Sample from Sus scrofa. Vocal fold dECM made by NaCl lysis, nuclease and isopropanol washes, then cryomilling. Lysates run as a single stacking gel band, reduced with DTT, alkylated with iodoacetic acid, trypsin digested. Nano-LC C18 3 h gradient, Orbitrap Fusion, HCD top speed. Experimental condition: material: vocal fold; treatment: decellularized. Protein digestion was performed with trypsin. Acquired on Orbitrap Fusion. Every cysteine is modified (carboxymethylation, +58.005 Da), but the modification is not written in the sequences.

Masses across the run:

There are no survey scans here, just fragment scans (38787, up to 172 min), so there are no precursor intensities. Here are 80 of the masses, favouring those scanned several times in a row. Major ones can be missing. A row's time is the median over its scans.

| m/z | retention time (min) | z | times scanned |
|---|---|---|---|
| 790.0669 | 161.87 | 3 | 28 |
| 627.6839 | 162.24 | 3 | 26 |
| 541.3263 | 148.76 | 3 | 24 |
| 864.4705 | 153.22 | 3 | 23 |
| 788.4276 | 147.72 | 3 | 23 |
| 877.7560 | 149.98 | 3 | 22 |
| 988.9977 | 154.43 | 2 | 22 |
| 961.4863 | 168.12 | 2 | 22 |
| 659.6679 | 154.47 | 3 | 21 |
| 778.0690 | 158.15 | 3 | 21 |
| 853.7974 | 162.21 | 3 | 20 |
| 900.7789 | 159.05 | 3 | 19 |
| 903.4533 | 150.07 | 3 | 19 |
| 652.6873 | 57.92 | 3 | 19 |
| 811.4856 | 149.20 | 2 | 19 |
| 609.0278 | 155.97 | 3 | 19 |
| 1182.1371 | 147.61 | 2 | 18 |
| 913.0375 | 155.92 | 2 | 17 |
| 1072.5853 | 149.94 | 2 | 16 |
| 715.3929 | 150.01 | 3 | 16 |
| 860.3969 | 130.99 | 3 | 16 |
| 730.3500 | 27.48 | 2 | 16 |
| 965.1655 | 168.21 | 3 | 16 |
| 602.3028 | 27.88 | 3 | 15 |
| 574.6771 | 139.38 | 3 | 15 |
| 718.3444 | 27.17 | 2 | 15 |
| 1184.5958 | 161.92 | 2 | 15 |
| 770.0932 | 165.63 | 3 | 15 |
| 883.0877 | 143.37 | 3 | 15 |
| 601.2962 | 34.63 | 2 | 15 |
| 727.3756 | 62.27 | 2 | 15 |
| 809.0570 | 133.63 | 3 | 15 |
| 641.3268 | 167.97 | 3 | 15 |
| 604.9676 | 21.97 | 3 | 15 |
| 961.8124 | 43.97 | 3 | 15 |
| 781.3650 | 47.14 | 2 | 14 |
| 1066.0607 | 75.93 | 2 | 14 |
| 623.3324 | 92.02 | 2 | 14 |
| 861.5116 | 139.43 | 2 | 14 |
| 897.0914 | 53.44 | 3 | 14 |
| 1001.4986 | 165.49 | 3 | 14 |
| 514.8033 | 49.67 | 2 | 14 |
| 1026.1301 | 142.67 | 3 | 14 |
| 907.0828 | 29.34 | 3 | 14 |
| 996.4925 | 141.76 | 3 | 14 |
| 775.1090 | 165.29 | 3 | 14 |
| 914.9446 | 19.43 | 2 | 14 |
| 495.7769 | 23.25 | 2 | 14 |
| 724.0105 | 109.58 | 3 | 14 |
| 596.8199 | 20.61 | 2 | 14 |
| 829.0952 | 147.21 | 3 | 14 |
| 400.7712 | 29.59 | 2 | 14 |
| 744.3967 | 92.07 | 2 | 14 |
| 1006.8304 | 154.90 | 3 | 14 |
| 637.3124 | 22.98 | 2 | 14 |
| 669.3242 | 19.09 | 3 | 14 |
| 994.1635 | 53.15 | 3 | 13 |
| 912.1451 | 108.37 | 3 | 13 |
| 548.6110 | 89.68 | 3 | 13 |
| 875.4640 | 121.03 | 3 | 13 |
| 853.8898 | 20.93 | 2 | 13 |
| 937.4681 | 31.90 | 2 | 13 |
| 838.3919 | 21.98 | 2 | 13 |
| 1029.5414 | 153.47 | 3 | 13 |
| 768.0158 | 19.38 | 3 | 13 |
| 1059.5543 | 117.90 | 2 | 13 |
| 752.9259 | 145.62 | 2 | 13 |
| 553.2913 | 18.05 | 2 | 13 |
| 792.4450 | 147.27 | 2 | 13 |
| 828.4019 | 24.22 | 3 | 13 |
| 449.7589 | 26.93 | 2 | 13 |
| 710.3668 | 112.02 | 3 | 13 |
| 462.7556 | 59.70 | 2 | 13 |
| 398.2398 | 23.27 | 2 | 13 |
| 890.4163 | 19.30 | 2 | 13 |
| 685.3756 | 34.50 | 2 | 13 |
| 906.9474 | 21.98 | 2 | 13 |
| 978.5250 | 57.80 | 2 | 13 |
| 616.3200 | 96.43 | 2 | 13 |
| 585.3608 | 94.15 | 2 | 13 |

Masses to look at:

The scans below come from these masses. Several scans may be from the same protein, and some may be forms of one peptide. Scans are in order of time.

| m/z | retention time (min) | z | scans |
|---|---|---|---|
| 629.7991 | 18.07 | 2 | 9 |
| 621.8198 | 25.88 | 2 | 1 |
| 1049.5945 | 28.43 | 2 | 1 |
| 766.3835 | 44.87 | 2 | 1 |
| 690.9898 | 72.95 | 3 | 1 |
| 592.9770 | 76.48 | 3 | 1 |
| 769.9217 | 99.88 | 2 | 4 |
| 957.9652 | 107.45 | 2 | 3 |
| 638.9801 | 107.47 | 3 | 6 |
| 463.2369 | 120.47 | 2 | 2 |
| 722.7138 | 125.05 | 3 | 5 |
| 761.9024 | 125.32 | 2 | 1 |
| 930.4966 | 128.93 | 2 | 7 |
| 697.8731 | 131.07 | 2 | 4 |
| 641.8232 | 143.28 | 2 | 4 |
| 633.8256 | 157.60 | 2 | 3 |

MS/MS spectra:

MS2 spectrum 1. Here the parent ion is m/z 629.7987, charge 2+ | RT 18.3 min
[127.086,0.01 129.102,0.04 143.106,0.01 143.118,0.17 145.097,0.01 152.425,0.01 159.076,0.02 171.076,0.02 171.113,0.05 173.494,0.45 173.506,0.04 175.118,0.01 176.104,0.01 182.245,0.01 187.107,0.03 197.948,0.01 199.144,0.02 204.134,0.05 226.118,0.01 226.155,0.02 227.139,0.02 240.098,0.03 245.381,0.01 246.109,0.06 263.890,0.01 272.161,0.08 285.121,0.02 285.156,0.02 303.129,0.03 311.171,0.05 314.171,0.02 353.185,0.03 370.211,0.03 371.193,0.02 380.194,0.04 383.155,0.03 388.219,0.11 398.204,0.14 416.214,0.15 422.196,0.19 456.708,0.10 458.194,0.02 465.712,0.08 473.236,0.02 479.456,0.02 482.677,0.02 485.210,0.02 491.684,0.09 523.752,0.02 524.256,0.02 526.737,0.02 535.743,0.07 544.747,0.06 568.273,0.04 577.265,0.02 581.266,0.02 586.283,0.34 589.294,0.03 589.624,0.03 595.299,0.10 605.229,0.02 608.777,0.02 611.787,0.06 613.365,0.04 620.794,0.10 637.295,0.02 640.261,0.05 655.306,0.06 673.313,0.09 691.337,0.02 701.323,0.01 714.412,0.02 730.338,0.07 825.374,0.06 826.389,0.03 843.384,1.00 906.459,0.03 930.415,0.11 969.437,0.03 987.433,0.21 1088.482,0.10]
Annotated peaks: none made
Proposed peptides: no peptide assigned

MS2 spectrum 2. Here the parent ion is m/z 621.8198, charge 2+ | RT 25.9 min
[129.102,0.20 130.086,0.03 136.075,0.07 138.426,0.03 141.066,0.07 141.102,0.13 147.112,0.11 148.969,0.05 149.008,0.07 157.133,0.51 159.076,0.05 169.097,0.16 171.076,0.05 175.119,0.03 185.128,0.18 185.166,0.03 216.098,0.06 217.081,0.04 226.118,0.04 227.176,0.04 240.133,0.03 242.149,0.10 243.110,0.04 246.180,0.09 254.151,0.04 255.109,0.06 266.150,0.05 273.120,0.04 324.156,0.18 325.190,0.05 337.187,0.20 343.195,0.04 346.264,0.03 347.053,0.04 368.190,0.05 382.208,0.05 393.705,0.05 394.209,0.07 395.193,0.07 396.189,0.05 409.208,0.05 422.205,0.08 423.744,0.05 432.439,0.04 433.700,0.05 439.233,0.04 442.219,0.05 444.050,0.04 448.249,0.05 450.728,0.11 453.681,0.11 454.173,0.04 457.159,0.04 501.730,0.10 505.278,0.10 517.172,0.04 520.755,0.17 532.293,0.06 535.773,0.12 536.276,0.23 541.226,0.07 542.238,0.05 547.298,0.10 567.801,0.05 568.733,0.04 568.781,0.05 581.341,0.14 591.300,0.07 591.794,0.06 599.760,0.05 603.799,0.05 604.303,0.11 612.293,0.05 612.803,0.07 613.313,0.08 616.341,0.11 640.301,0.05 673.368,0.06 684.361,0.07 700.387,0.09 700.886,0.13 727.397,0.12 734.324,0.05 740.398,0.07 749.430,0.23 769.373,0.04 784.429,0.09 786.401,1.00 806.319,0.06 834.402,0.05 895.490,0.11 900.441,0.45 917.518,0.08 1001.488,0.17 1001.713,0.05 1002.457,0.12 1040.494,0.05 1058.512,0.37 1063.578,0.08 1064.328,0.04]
Annotated peaks: 147.112 y1 | 246.180 y2 | 786.401 y7 | 393.705 y7(2+) | 900.441 y8 | 450.728 y8(2+) | 1001.488 y9 | 1058.512 y10 | 185.128 b2 | 242.149 b3 | 343.195 b4 | 129.102 y1-18 | 130.086 y1-17 | 769.373 y7-17 | 1040.494 y10-18 | 520.755 y10-18(2+) | 325.190 b4-18 | 439.233 b5-18 | 536.276 b6-18 | 157.133 a2 | 613.313 p-17(2+) | 141.066 int. GT-18 | 159.076 int. GT | 216.098 int. TN | 255.109 int. GTN-18 | 273.120 int. GTN | 541.226 int. PT(fo)NAE
Proposed peptides:
* ALGTNPT(fo)NAEVK - probable
Protein: Myosin light chain 1/3, skeletal muscle isoform (A0A8D0QDI6)

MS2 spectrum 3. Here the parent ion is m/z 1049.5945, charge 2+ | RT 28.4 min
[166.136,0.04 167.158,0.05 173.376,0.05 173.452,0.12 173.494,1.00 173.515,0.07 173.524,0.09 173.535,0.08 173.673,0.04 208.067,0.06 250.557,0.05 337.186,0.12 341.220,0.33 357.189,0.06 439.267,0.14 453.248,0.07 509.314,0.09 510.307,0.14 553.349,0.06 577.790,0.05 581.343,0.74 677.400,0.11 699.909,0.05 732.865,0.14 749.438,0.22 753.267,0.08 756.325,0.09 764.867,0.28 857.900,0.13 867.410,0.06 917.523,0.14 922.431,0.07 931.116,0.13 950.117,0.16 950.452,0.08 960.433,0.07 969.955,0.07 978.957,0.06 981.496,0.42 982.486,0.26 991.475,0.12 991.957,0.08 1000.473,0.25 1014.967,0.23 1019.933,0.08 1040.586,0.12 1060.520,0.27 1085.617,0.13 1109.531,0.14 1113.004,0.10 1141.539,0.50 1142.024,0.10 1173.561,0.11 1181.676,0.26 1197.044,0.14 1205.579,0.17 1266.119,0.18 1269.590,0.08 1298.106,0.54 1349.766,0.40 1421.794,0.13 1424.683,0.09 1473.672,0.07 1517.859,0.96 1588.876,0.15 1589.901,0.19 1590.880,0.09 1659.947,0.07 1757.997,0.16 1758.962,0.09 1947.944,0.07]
Annotated peaks: 341.220 y3 | 509.314 y5 | 677.400 y7 | 1181.676 y13 | 1349.766 y15 | 1517.859 y17 | 1588.876 y18 | 1659.947 y19 | 439.267 b5 | 510.307 b6 | 581.343 b7 | 749.438 b9 | 917.523 b11 | 1085.617 b13 | 1421.794 b17 | 1589.901 b19 | 1757.997 b21 | 553.349 a7 | 1040.586 p-18(2+) | 453.248 int. PAAAAA
Proposed peptides:
* KPAAAAAPAPAPAPAPAPAPAPPK - probable
Protein: Myosin light chain 1/3, skeletal muscle isoform (A0A8D0QDI6)

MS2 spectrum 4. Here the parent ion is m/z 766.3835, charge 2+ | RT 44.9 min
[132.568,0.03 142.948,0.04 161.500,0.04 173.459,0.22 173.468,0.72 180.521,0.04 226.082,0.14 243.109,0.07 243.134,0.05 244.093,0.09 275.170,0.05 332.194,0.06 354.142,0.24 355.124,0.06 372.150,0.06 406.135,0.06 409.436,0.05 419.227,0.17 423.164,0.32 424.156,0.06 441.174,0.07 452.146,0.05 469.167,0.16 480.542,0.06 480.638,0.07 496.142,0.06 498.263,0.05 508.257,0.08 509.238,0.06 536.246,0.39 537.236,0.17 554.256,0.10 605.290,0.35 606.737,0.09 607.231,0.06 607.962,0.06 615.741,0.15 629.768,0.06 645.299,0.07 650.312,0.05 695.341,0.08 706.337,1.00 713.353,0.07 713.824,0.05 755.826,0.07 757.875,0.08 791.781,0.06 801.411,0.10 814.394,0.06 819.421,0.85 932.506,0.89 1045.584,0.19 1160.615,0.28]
Annotated peaks: none made
Proposed peptides: unknown

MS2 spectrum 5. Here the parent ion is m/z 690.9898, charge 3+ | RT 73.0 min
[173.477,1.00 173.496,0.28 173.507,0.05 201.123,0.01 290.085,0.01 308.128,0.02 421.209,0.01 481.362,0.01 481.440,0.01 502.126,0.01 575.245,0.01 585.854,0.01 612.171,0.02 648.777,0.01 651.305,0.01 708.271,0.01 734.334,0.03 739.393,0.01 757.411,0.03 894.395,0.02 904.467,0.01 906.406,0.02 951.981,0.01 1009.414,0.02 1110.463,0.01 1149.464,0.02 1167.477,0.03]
Annotated peaks: 308.128 y2 | 421.209 y3 | 651.305 y5 | 894.395 y7 | 1009.414 y8 | 1110.463 y9 | 1167.477 y10 | 757.411 b7 | 904.467 b8 | 1149.464 y10-18 | 575.245 y10-18(2+) | 648.777 y11-18(2+) | 739.393 b7-18
Proposed peptides:
* KEDLISAFGTDDQTEICK - probable
Protein: Ribosome maturation protein SBDS (SBDS, F1RJJ3)

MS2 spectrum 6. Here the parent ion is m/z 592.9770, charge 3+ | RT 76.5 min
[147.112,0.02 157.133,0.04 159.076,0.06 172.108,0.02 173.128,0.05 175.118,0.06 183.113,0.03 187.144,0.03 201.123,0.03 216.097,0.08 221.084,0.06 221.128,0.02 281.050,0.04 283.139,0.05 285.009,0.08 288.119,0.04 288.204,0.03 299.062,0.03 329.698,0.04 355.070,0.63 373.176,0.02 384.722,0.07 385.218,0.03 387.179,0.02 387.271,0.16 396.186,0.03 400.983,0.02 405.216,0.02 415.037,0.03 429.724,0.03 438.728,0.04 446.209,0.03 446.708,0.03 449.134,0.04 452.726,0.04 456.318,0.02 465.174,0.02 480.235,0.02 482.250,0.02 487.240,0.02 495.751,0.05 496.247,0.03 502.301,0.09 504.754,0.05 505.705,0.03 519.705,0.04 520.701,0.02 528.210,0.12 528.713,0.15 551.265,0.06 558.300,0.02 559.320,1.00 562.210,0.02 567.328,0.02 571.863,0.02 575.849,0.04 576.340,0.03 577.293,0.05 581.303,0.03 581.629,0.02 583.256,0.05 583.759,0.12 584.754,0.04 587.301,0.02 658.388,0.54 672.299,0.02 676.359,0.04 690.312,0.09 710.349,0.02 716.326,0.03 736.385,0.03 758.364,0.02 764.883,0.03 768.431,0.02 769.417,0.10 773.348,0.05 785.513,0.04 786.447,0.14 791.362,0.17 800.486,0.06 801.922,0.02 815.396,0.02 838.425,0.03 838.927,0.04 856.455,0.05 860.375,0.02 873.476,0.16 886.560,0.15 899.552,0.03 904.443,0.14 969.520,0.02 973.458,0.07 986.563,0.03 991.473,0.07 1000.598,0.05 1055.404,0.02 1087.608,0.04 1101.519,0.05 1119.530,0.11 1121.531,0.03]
Annotated peaks: 175.118 y1 | 288.204 y2 | 387.271 y3 | 502.301 y4 | 559.320 y5 | 658.388 y6 | 329.698 y6(2+) | 786.447 y7 | 873.476 y8 | 986.563 y9 | 1087.608 y10 | 159.076 b2 | 288.119 b3 | 449.134 b4 | 690.312 b6 | 791.362 b7 | 396.186 b7(2+) | 904.443 b8 | 452.726 b8(2+) | 991.473 b9 | 496.247 b9(2+) | 1119.530 b10 | 768.431 y7-18 | 769.417 y7-17 | 384.722 y7-18(2+) | 385.218 y7-17(2+) | 856.455 y8-17 | 672.299 b6-18 | 773.348 b7-18 | 387.179 b7-18(2+) | 973.458 b9-18 | 487.240 b9-18(2+) | 1101.519 b10-18 | 551.265 b10-18(2+) | 587.301 p-17(3+) | 173.128 int. LS-28 | 183.113 int. LS-18 | 201.123 int. LS | 216.097 int. SQ | 456.318 int. KITL
Proposed peptides:
* TGECKITLSQVGDVLR - secure
Protein: Myosin light chain 1/3, skeletal muscle isoform (A0A8D0QDI6)

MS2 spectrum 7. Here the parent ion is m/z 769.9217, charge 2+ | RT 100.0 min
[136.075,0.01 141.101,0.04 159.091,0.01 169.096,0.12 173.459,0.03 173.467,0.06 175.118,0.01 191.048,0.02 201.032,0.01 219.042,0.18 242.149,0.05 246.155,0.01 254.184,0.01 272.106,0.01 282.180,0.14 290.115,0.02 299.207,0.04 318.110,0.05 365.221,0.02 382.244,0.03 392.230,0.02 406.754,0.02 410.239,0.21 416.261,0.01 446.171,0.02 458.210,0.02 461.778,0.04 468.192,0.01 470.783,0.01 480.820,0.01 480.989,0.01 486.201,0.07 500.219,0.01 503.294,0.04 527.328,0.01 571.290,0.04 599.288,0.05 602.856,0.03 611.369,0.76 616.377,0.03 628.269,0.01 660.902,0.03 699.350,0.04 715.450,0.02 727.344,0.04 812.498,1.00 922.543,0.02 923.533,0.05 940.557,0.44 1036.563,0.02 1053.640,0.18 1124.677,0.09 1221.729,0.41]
Annotated peaks: 175.118 y1 | 246.155 y2 | 416.261 y4 | 503.294 y5 | 616.377 y6 | 715.450 y7 | 812.498 y8 | 406.754 y8(2+) | 940.557 y9 | 470.783 y9(2+) | 1053.640 y10 | 527.328 y10(2+) | 1124.677 y11 | 1221.729 y12 | 611.369 y12(2+) | 660.902 y13(2+) | 219.042 b2 | 318.110 b3 | 486.201 b5 | 599.288 b6 | 727.344 b7 | 922.543 y9-18 | 923.533 y9-17 | 461.778 y9-18(2+) | 602.856 y12-17(2+) | 201.032 b2-18 | 468.192 b5-18 | 191.048 a2 | 290.115 a3 | 571.290 a6 | 699.350 a7 | 141.101 int. PA-28 | 169.096 int. PA | 242.149 int. IQ | 282.180 int. PAI | 410.239 int. PAIQ
Proposed peptides:
* CGVPAIQPVLSGLAR - secure
Protein: Chymotrypsinogen B (P00767, Bos taurus), a common contaminant

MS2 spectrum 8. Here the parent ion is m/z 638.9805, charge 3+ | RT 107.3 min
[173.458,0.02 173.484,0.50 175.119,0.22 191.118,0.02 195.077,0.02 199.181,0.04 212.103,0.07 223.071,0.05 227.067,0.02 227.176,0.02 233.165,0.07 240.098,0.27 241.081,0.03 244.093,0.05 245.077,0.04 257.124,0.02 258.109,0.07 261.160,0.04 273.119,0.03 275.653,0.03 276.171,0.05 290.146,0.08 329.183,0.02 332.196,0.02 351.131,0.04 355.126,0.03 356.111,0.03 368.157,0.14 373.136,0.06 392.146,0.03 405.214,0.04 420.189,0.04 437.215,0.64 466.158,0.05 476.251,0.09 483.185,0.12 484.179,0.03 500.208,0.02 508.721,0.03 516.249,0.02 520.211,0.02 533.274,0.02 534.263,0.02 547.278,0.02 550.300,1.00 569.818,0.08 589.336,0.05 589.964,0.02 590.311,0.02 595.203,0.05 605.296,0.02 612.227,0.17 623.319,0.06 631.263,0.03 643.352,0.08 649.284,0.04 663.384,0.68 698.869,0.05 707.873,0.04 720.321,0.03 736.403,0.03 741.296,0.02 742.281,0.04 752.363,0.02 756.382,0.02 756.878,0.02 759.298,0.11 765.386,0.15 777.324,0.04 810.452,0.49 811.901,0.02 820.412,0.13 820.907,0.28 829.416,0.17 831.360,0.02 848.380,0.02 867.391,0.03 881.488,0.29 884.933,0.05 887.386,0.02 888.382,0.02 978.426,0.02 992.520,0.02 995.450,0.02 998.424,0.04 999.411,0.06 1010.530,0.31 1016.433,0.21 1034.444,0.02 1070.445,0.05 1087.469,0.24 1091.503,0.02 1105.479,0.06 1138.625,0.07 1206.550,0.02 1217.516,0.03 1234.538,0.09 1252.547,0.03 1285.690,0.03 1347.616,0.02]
Annotated peaks: 175.119 y1 | 290.146 y2 | 437.215 y3 | 550.300 y4 | 275.653 y4(2+) | 663.384 y5 | 332.196 y5(2+) | 810.452 y6 | 881.488 y7 | 1010.530 y8 | 1138.625 y9 | 569.818 y9(2+) | 1285.690 y10 | 643.352 y10(2+) | 707.873 y11(2+) | 765.386 y12(2+) | 829.416 y13(2+) | 258.109 b2 | 1034.444 b8 | 1105.479 b9 | 1252.547 b10 | 273.119 y2-17 | 420.189 y3-17 | 533.274 y4-17 | 992.520 y8-18 | 698.869 y11-18(2+) | 756.382 y12-18(2+) | 756.878 y12-17(2+) | 820.412 y13-18(2+) | 820.907 y13-17(2+) | 884.933 y14-17(2+) | 240.098 b2-18 | 241.081 b2-17 | 368.157 b3-18 | 483.185 b4-18 | 612.227 b5-18 | 759.298 b6-18 | 887.386 b7-18 | 888.382 b7-17 | 1016.433 b8-18 | 508.721 b8-18(2+) | 1087.469 b9-18 | 1234.538 b10-18 | 1347.616 b11-18 | 199.181 int. LL-28 | 227.067 int. DE-18 | 227.176 int. LL | 233.165 int. FL-28 | 244.093 int. QD | 245.077 int. DE | 257.124 int. QQ | 261.160 int. FL | 276.171 int. FK | 329.183 int. KEA | 355.126 int. QDE-18 | 373.136 int. QDE | 392.146 int. DEF | 405.214 int. EFK | 476.251 int. FKEA
Proposed peptides:
* EQQDEFKEAFLLFDR - secure
Protein: Myosin light chain 1/3, skeletal muscle isoform (A0A8D0QDI6)

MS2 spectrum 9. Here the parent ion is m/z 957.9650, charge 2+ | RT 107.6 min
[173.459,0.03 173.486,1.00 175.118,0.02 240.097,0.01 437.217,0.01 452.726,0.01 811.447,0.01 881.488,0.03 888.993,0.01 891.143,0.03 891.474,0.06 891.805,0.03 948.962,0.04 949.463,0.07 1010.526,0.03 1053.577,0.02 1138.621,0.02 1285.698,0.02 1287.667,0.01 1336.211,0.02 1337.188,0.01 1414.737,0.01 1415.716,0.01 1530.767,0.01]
The same neutral mass as scan 8, in a different charge state and at about the same time. Shared peaks include that scan's y1, y3, y7, y8, y9 and y10.
Annotated peaks: 175.118 y1 | 437.217 y3 | 881.488 y7 | 1010.526 y8 | 1138.621 y9 | 1285.698 y10 | 1414.737 y11 | 240.097 b2-18 | 948.962 p-18(2+) | 949.463 p-17(2+)
Proposed peptides:
* EQQDEFKEAFLLFDR - secure
Protein: Myosin light chain 1/3, skeletal muscle isoform (A0A8D0QDI6)

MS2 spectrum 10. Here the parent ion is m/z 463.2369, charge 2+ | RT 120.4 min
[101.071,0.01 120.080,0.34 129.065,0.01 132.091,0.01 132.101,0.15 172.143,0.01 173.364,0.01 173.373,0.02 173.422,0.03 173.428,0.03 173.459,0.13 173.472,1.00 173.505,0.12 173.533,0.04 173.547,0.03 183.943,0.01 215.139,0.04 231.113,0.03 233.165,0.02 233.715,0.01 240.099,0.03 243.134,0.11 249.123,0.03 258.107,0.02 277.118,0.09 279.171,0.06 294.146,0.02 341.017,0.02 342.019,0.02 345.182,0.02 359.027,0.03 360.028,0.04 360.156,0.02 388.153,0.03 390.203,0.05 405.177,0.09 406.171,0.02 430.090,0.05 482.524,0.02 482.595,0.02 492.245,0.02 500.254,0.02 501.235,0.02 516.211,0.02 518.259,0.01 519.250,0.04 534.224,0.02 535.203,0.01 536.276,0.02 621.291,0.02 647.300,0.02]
Annotated peaks: 132.101 y1 | 279.171 y2 | 536.276 y4 | 243.134 b2 | 390.203 b3 | 519.250 b4 | 647.300 b5 | 518.259 y4-18 | 501.235 b4-18 | 215.139 a2 | 405.177 int. FEQ | 101.071 imm(Q) | 120.080 imm(F)
Proposed peptides:
* IEFEQFL - probable
Protein: Myosin light chain 1/3, skeletal muscle isoform (A0A8D0QDI6)

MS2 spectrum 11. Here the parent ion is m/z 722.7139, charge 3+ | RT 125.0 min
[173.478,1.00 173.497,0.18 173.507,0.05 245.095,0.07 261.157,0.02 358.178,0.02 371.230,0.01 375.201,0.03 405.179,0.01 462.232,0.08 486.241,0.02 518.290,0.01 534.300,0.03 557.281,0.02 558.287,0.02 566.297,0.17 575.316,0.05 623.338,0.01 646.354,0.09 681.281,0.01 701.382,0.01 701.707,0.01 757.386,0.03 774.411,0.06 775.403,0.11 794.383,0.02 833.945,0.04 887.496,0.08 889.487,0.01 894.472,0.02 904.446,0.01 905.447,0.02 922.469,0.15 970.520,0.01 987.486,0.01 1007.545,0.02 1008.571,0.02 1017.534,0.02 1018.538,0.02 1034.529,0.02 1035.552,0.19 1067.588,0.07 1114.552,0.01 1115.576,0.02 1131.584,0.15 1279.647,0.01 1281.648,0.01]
Annotated peaks: 261.157 y2 | 375.201 y3 | 462.232 y4 | 575.316 y5 | 646.354 y6 | 774.411 y7 | 887.496 y8 | 1034.529 y9 | 1131.584 y10 | 566.297 y10(2+) | 371.230 b3 | 775.403 b6 | 922.469 b7 | 1035.552 b8 | 1279.647 b10 | 558.287 y5-17 | 1067.588 y10-64 | 1114.552 y10-17 | 534.300 y10-64(2+) | 757.386 b6-18 | 905.447 b7-17 | 1017.534 b8-18 | 1115.576 b9-17 | 894.472 a7 | 701.382 p-64(3+) | 245.095 int. PM(ox) | 358.178 int. LPM(ox) | 405.179 int. FEQ | 486.241 int. PM(ox)LQ | 1018.538 b8-18 iso1
Proposed peptides:
* KIEFEQFLPM(ox)LQAISNNK - secure
Protein: Myosin light chain 1/3, skeletal muscle isoform (A0A8D0QDI6)

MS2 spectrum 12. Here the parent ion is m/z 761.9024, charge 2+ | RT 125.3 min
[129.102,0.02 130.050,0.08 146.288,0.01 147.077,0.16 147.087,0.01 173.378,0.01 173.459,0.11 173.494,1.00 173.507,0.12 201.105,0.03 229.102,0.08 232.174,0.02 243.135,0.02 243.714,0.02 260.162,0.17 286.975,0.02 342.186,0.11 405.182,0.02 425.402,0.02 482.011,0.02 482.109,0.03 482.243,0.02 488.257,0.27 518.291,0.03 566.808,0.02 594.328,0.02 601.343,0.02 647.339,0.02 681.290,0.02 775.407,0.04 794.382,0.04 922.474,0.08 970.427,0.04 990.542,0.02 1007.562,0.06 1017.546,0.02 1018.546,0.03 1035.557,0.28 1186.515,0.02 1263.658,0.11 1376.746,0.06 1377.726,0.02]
Compared with scan 11, this peptide measures about 643.33 Da lighter. Shared peaks include scan 11's b6, b7 and b8. Moved by the same mass: scan 11's y10 to 488.257 (y4 here).
Annotated peaks: 147.077 y1 | 260.162 y2 | 488.257 y4 | 601.343 y5 | 647.339 b5 | 775.407 b6 | 922.474 b7 | 1035.557 b8 | 566.808 b9(2+) | 1263.658 b10 | 1376.746 b11 | 130.050 y1-17 | 243.135 y2-17 | 1017.546 b8-18 | 1018.546 b8-17 | 1007.562 a8 | 201.105 int. PM-28 | 229.102 int. PM | 342.186 int. LPM | 405.182 int. FEQ
Proposed peptides:
* KIEFEQFLPMLQ - secure
Protein: Myosin light chain 1/3, skeletal muscle isoform (A0A8D0QDI6)

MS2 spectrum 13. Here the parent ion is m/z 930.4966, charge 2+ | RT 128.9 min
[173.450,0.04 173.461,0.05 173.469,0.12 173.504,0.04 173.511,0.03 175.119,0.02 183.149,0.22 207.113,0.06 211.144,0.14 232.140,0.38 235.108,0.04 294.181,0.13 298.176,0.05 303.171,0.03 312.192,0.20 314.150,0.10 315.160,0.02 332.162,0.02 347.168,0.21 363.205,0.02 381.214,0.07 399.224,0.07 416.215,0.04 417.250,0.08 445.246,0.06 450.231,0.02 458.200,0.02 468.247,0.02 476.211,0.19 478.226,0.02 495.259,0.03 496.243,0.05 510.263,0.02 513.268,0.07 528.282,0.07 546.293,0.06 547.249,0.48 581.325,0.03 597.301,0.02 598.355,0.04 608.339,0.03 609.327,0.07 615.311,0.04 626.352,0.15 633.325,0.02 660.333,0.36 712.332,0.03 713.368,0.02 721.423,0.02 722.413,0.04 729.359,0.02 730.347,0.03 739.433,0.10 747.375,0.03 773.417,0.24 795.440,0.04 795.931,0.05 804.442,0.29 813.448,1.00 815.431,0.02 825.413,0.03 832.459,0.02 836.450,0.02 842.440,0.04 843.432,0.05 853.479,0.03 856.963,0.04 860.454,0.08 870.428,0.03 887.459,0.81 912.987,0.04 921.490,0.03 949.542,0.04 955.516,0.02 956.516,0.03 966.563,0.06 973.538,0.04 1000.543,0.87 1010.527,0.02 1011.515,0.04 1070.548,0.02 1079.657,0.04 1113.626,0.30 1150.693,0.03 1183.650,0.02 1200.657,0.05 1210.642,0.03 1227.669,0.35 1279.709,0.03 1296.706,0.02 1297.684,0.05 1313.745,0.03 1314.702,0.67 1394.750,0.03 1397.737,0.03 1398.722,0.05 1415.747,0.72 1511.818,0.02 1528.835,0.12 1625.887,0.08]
Annotated peaks: none made
Proposed peptides: unassigned

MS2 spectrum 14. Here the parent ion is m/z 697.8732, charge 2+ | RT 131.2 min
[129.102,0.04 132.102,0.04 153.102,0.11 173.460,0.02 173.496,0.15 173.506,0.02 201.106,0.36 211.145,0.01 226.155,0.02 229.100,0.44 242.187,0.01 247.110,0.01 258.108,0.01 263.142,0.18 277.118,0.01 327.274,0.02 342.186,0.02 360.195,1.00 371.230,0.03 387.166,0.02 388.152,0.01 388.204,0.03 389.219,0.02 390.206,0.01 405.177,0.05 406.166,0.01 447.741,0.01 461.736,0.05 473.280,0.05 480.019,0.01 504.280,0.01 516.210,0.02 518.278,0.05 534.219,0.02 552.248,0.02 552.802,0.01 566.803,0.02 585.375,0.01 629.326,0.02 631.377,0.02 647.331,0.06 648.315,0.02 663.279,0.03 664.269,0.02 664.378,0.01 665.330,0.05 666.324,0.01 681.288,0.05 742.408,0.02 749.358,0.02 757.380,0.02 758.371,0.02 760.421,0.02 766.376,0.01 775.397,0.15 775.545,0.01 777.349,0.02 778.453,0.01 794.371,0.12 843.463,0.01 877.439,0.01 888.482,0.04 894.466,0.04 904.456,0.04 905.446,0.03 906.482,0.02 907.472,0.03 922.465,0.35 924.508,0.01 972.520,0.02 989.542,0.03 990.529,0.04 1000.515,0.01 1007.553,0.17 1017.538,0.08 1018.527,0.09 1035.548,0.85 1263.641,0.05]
Relative to scan 12, the neutral mass is about 128.06 Da lighter. Recurring here: scan 12's b6, b7, b8, b9(2+) and b10. Shifted by that mass: scan 12's y2 to 132.102 (y1 here), y4 to 360.195 (y3 here), y5 to 473.280 (y4 here).
Annotated peaks: 132.102 y1 | 263.142 y2 | 360.195 y3 | 473.280 y4 | 877.439 y7 | 242.187 b2 | 371.230 b3 | 775.397 b6 | 388.204 b6(2+) | 922.465 b7 | 461.736 b7(2+) | 1035.548 b8 | 518.278 b8(2+) | 566.803 b9(2+) | 1263.641 b10 | 342.186 y3-18 | 629.326 b5-18 | 757.380 b6-18 | 758.371 b6-17 | 904.456 b7-18 | 905.446 b7-17 | 1017.538 b8-18 | 1018.527 b8-17 | 894.466 a7 | 1007.553 a8 | 201.106 int. PM-28 | 211.145 int. LP | 229.100 int. PM | 258.108 int. EQ | 277.118 int. EF | 387.166 int. FEQ-18 | 389.219 int. QFL | 405.177 int. FEQ | 534.219 int. EFEQ | 552.248 int. FEQF
Proposed peptides:
* KIEFEQFLPML - secure
Protein: Myosin light chain 1/3, skeletal muscle isoform (A0A8D0QDI6)

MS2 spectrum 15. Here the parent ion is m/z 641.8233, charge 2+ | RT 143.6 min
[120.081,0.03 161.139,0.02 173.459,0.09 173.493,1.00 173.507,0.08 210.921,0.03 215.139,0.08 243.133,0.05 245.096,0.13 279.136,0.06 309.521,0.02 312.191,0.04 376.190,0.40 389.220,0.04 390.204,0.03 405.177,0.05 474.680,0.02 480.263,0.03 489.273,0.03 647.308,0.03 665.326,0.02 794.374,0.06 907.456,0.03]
Compared with scan 10, this peptide measures about 357.17 Da heavier. The peaks in common include scan 10's b2, b3 and b5. Moved by the same mass: scan 10's y1 to 489.273 (y4 here).
Annotated peaks: 279.136 y2 | 376.190 y3 | 489.273 y4 | 243.133 b2 | 390.204 b3 | 647.308 b5 | 794.374 b6 | 907.456 b7 | 312.191 y3-64 | 215.139 a2 | 389.220 int. QFL | 405.177 int. FEQ | 120.081 imm(F)
Proposed peptides:
* IEFEQFLPM(ox)L - probable
* IEFEQFLP(ox)ML - outside chance
Same sequence; the site is what is uncertain.
Protein: Myosin light chain 1/3, skeletal muscle isoform (A0A8D0QDI6)

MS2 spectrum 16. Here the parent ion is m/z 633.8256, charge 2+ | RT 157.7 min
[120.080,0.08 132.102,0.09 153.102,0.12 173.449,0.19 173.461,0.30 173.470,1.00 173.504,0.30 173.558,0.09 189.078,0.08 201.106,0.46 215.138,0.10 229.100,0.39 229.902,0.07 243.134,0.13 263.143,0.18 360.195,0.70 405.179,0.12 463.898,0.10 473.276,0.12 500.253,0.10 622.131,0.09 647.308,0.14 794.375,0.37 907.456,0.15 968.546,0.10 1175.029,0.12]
Compared with scan 15, the neutral mass is about 16.00 Da lighter. The peaks in common include scan 15's b2, b5, b6 and b7. Shifted by that mass: that scan's y2 to 263.143, y3 to 360.195, y4 to 473.276.
Annotated peaks: 132.102 y1 | 263.143 y2 | 360.195 y3 | 473.276 y4 | 243.134 b2 | 647.308 b5 | 794.375 b6 | 907.456 b7 | 215.138 a2 | 405.179 int. FEQ | 120.080 imm(F)
Proposed peptides:
* IEFEQFLPML - secure
Protein: Myosin light chain 1/3, skeletal muscle isoform (A0A8D0QDI6)

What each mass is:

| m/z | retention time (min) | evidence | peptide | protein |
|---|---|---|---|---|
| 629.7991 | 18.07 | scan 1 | unknown | - |
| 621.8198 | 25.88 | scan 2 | ALGTNPT(fo)NAEVK | Myosin light chain 1/3, skeletal muscle isoform (A0A8D0QDI6) |
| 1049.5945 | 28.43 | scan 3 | KPAAAAAPAPAPAPAPAPAPAPPK | Myosin light chain 1/3, skeletal muscle isoform (A0A8D0QDI6) |
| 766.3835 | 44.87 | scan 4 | unknown | - |
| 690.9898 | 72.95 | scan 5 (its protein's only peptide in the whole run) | KEDLISAFGTDDQTEICK | SBDS (rests on one peptide) |
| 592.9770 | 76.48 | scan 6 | TGECKITLSQVGDVLR | Myosin light chain 1/3, skeletal muscle isoform (A0A8D0QDI6) |
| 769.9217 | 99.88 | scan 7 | CGVPAIQPVLSGLAR | Chymotrypsinogen B (P00767) of Bos taurus, a contaminant |
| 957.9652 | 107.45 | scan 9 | EQQDEFKEAFLLFDR | Myosin light chain 1/3, skeletal muscle isoform (A0A8D0QDI6) |
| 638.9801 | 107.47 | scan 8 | EQQDEFKEAFLLFDR | Myosin light chain 1/3, skeletal muscle isoform (A0A8D0QDI6) |
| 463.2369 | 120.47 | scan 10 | IEFEQFL | Myosin light chain 1/3, skeletal muscle isoform (A0A8D0QDI6) |
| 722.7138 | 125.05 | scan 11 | KIEFEQFLPM(ox)LQAISNNK | Myosin light chain 1/3, skeletal muscle isoform (A0A8D0QDI6) |
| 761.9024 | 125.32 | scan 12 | KIEFEQFLPMLQ | Myosin light chain 1/3, skeletal muscle isoform (A0A8D0QDI6) |
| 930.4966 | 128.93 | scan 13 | unknown | - |
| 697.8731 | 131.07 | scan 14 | KIEFEQFLPML | Myosin light chain 1/3, skeletal muscle isoform (A0A8D0QDI6) |
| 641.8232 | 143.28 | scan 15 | IEFEQFLPM(ox)L (site uncertain) | Myosin light chain 1/3, skeletal muscle isoform (A0A8D0QDI6) |
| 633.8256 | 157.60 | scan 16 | IEFEQFLPML | Myosin light chain 1/3, skeletal muscle isoform (A0A8D0QDI6) |

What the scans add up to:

- Scans 2, 3, 6, 8, 9, 10, 11, 12, 14, 15 and 16: 9 peptides of Myosin light chain 1/3, skeletal muscle isoform (A0A8D0QDI6). These scans cover residues 9-32, 53-95 and 110-127 of its 197 residues.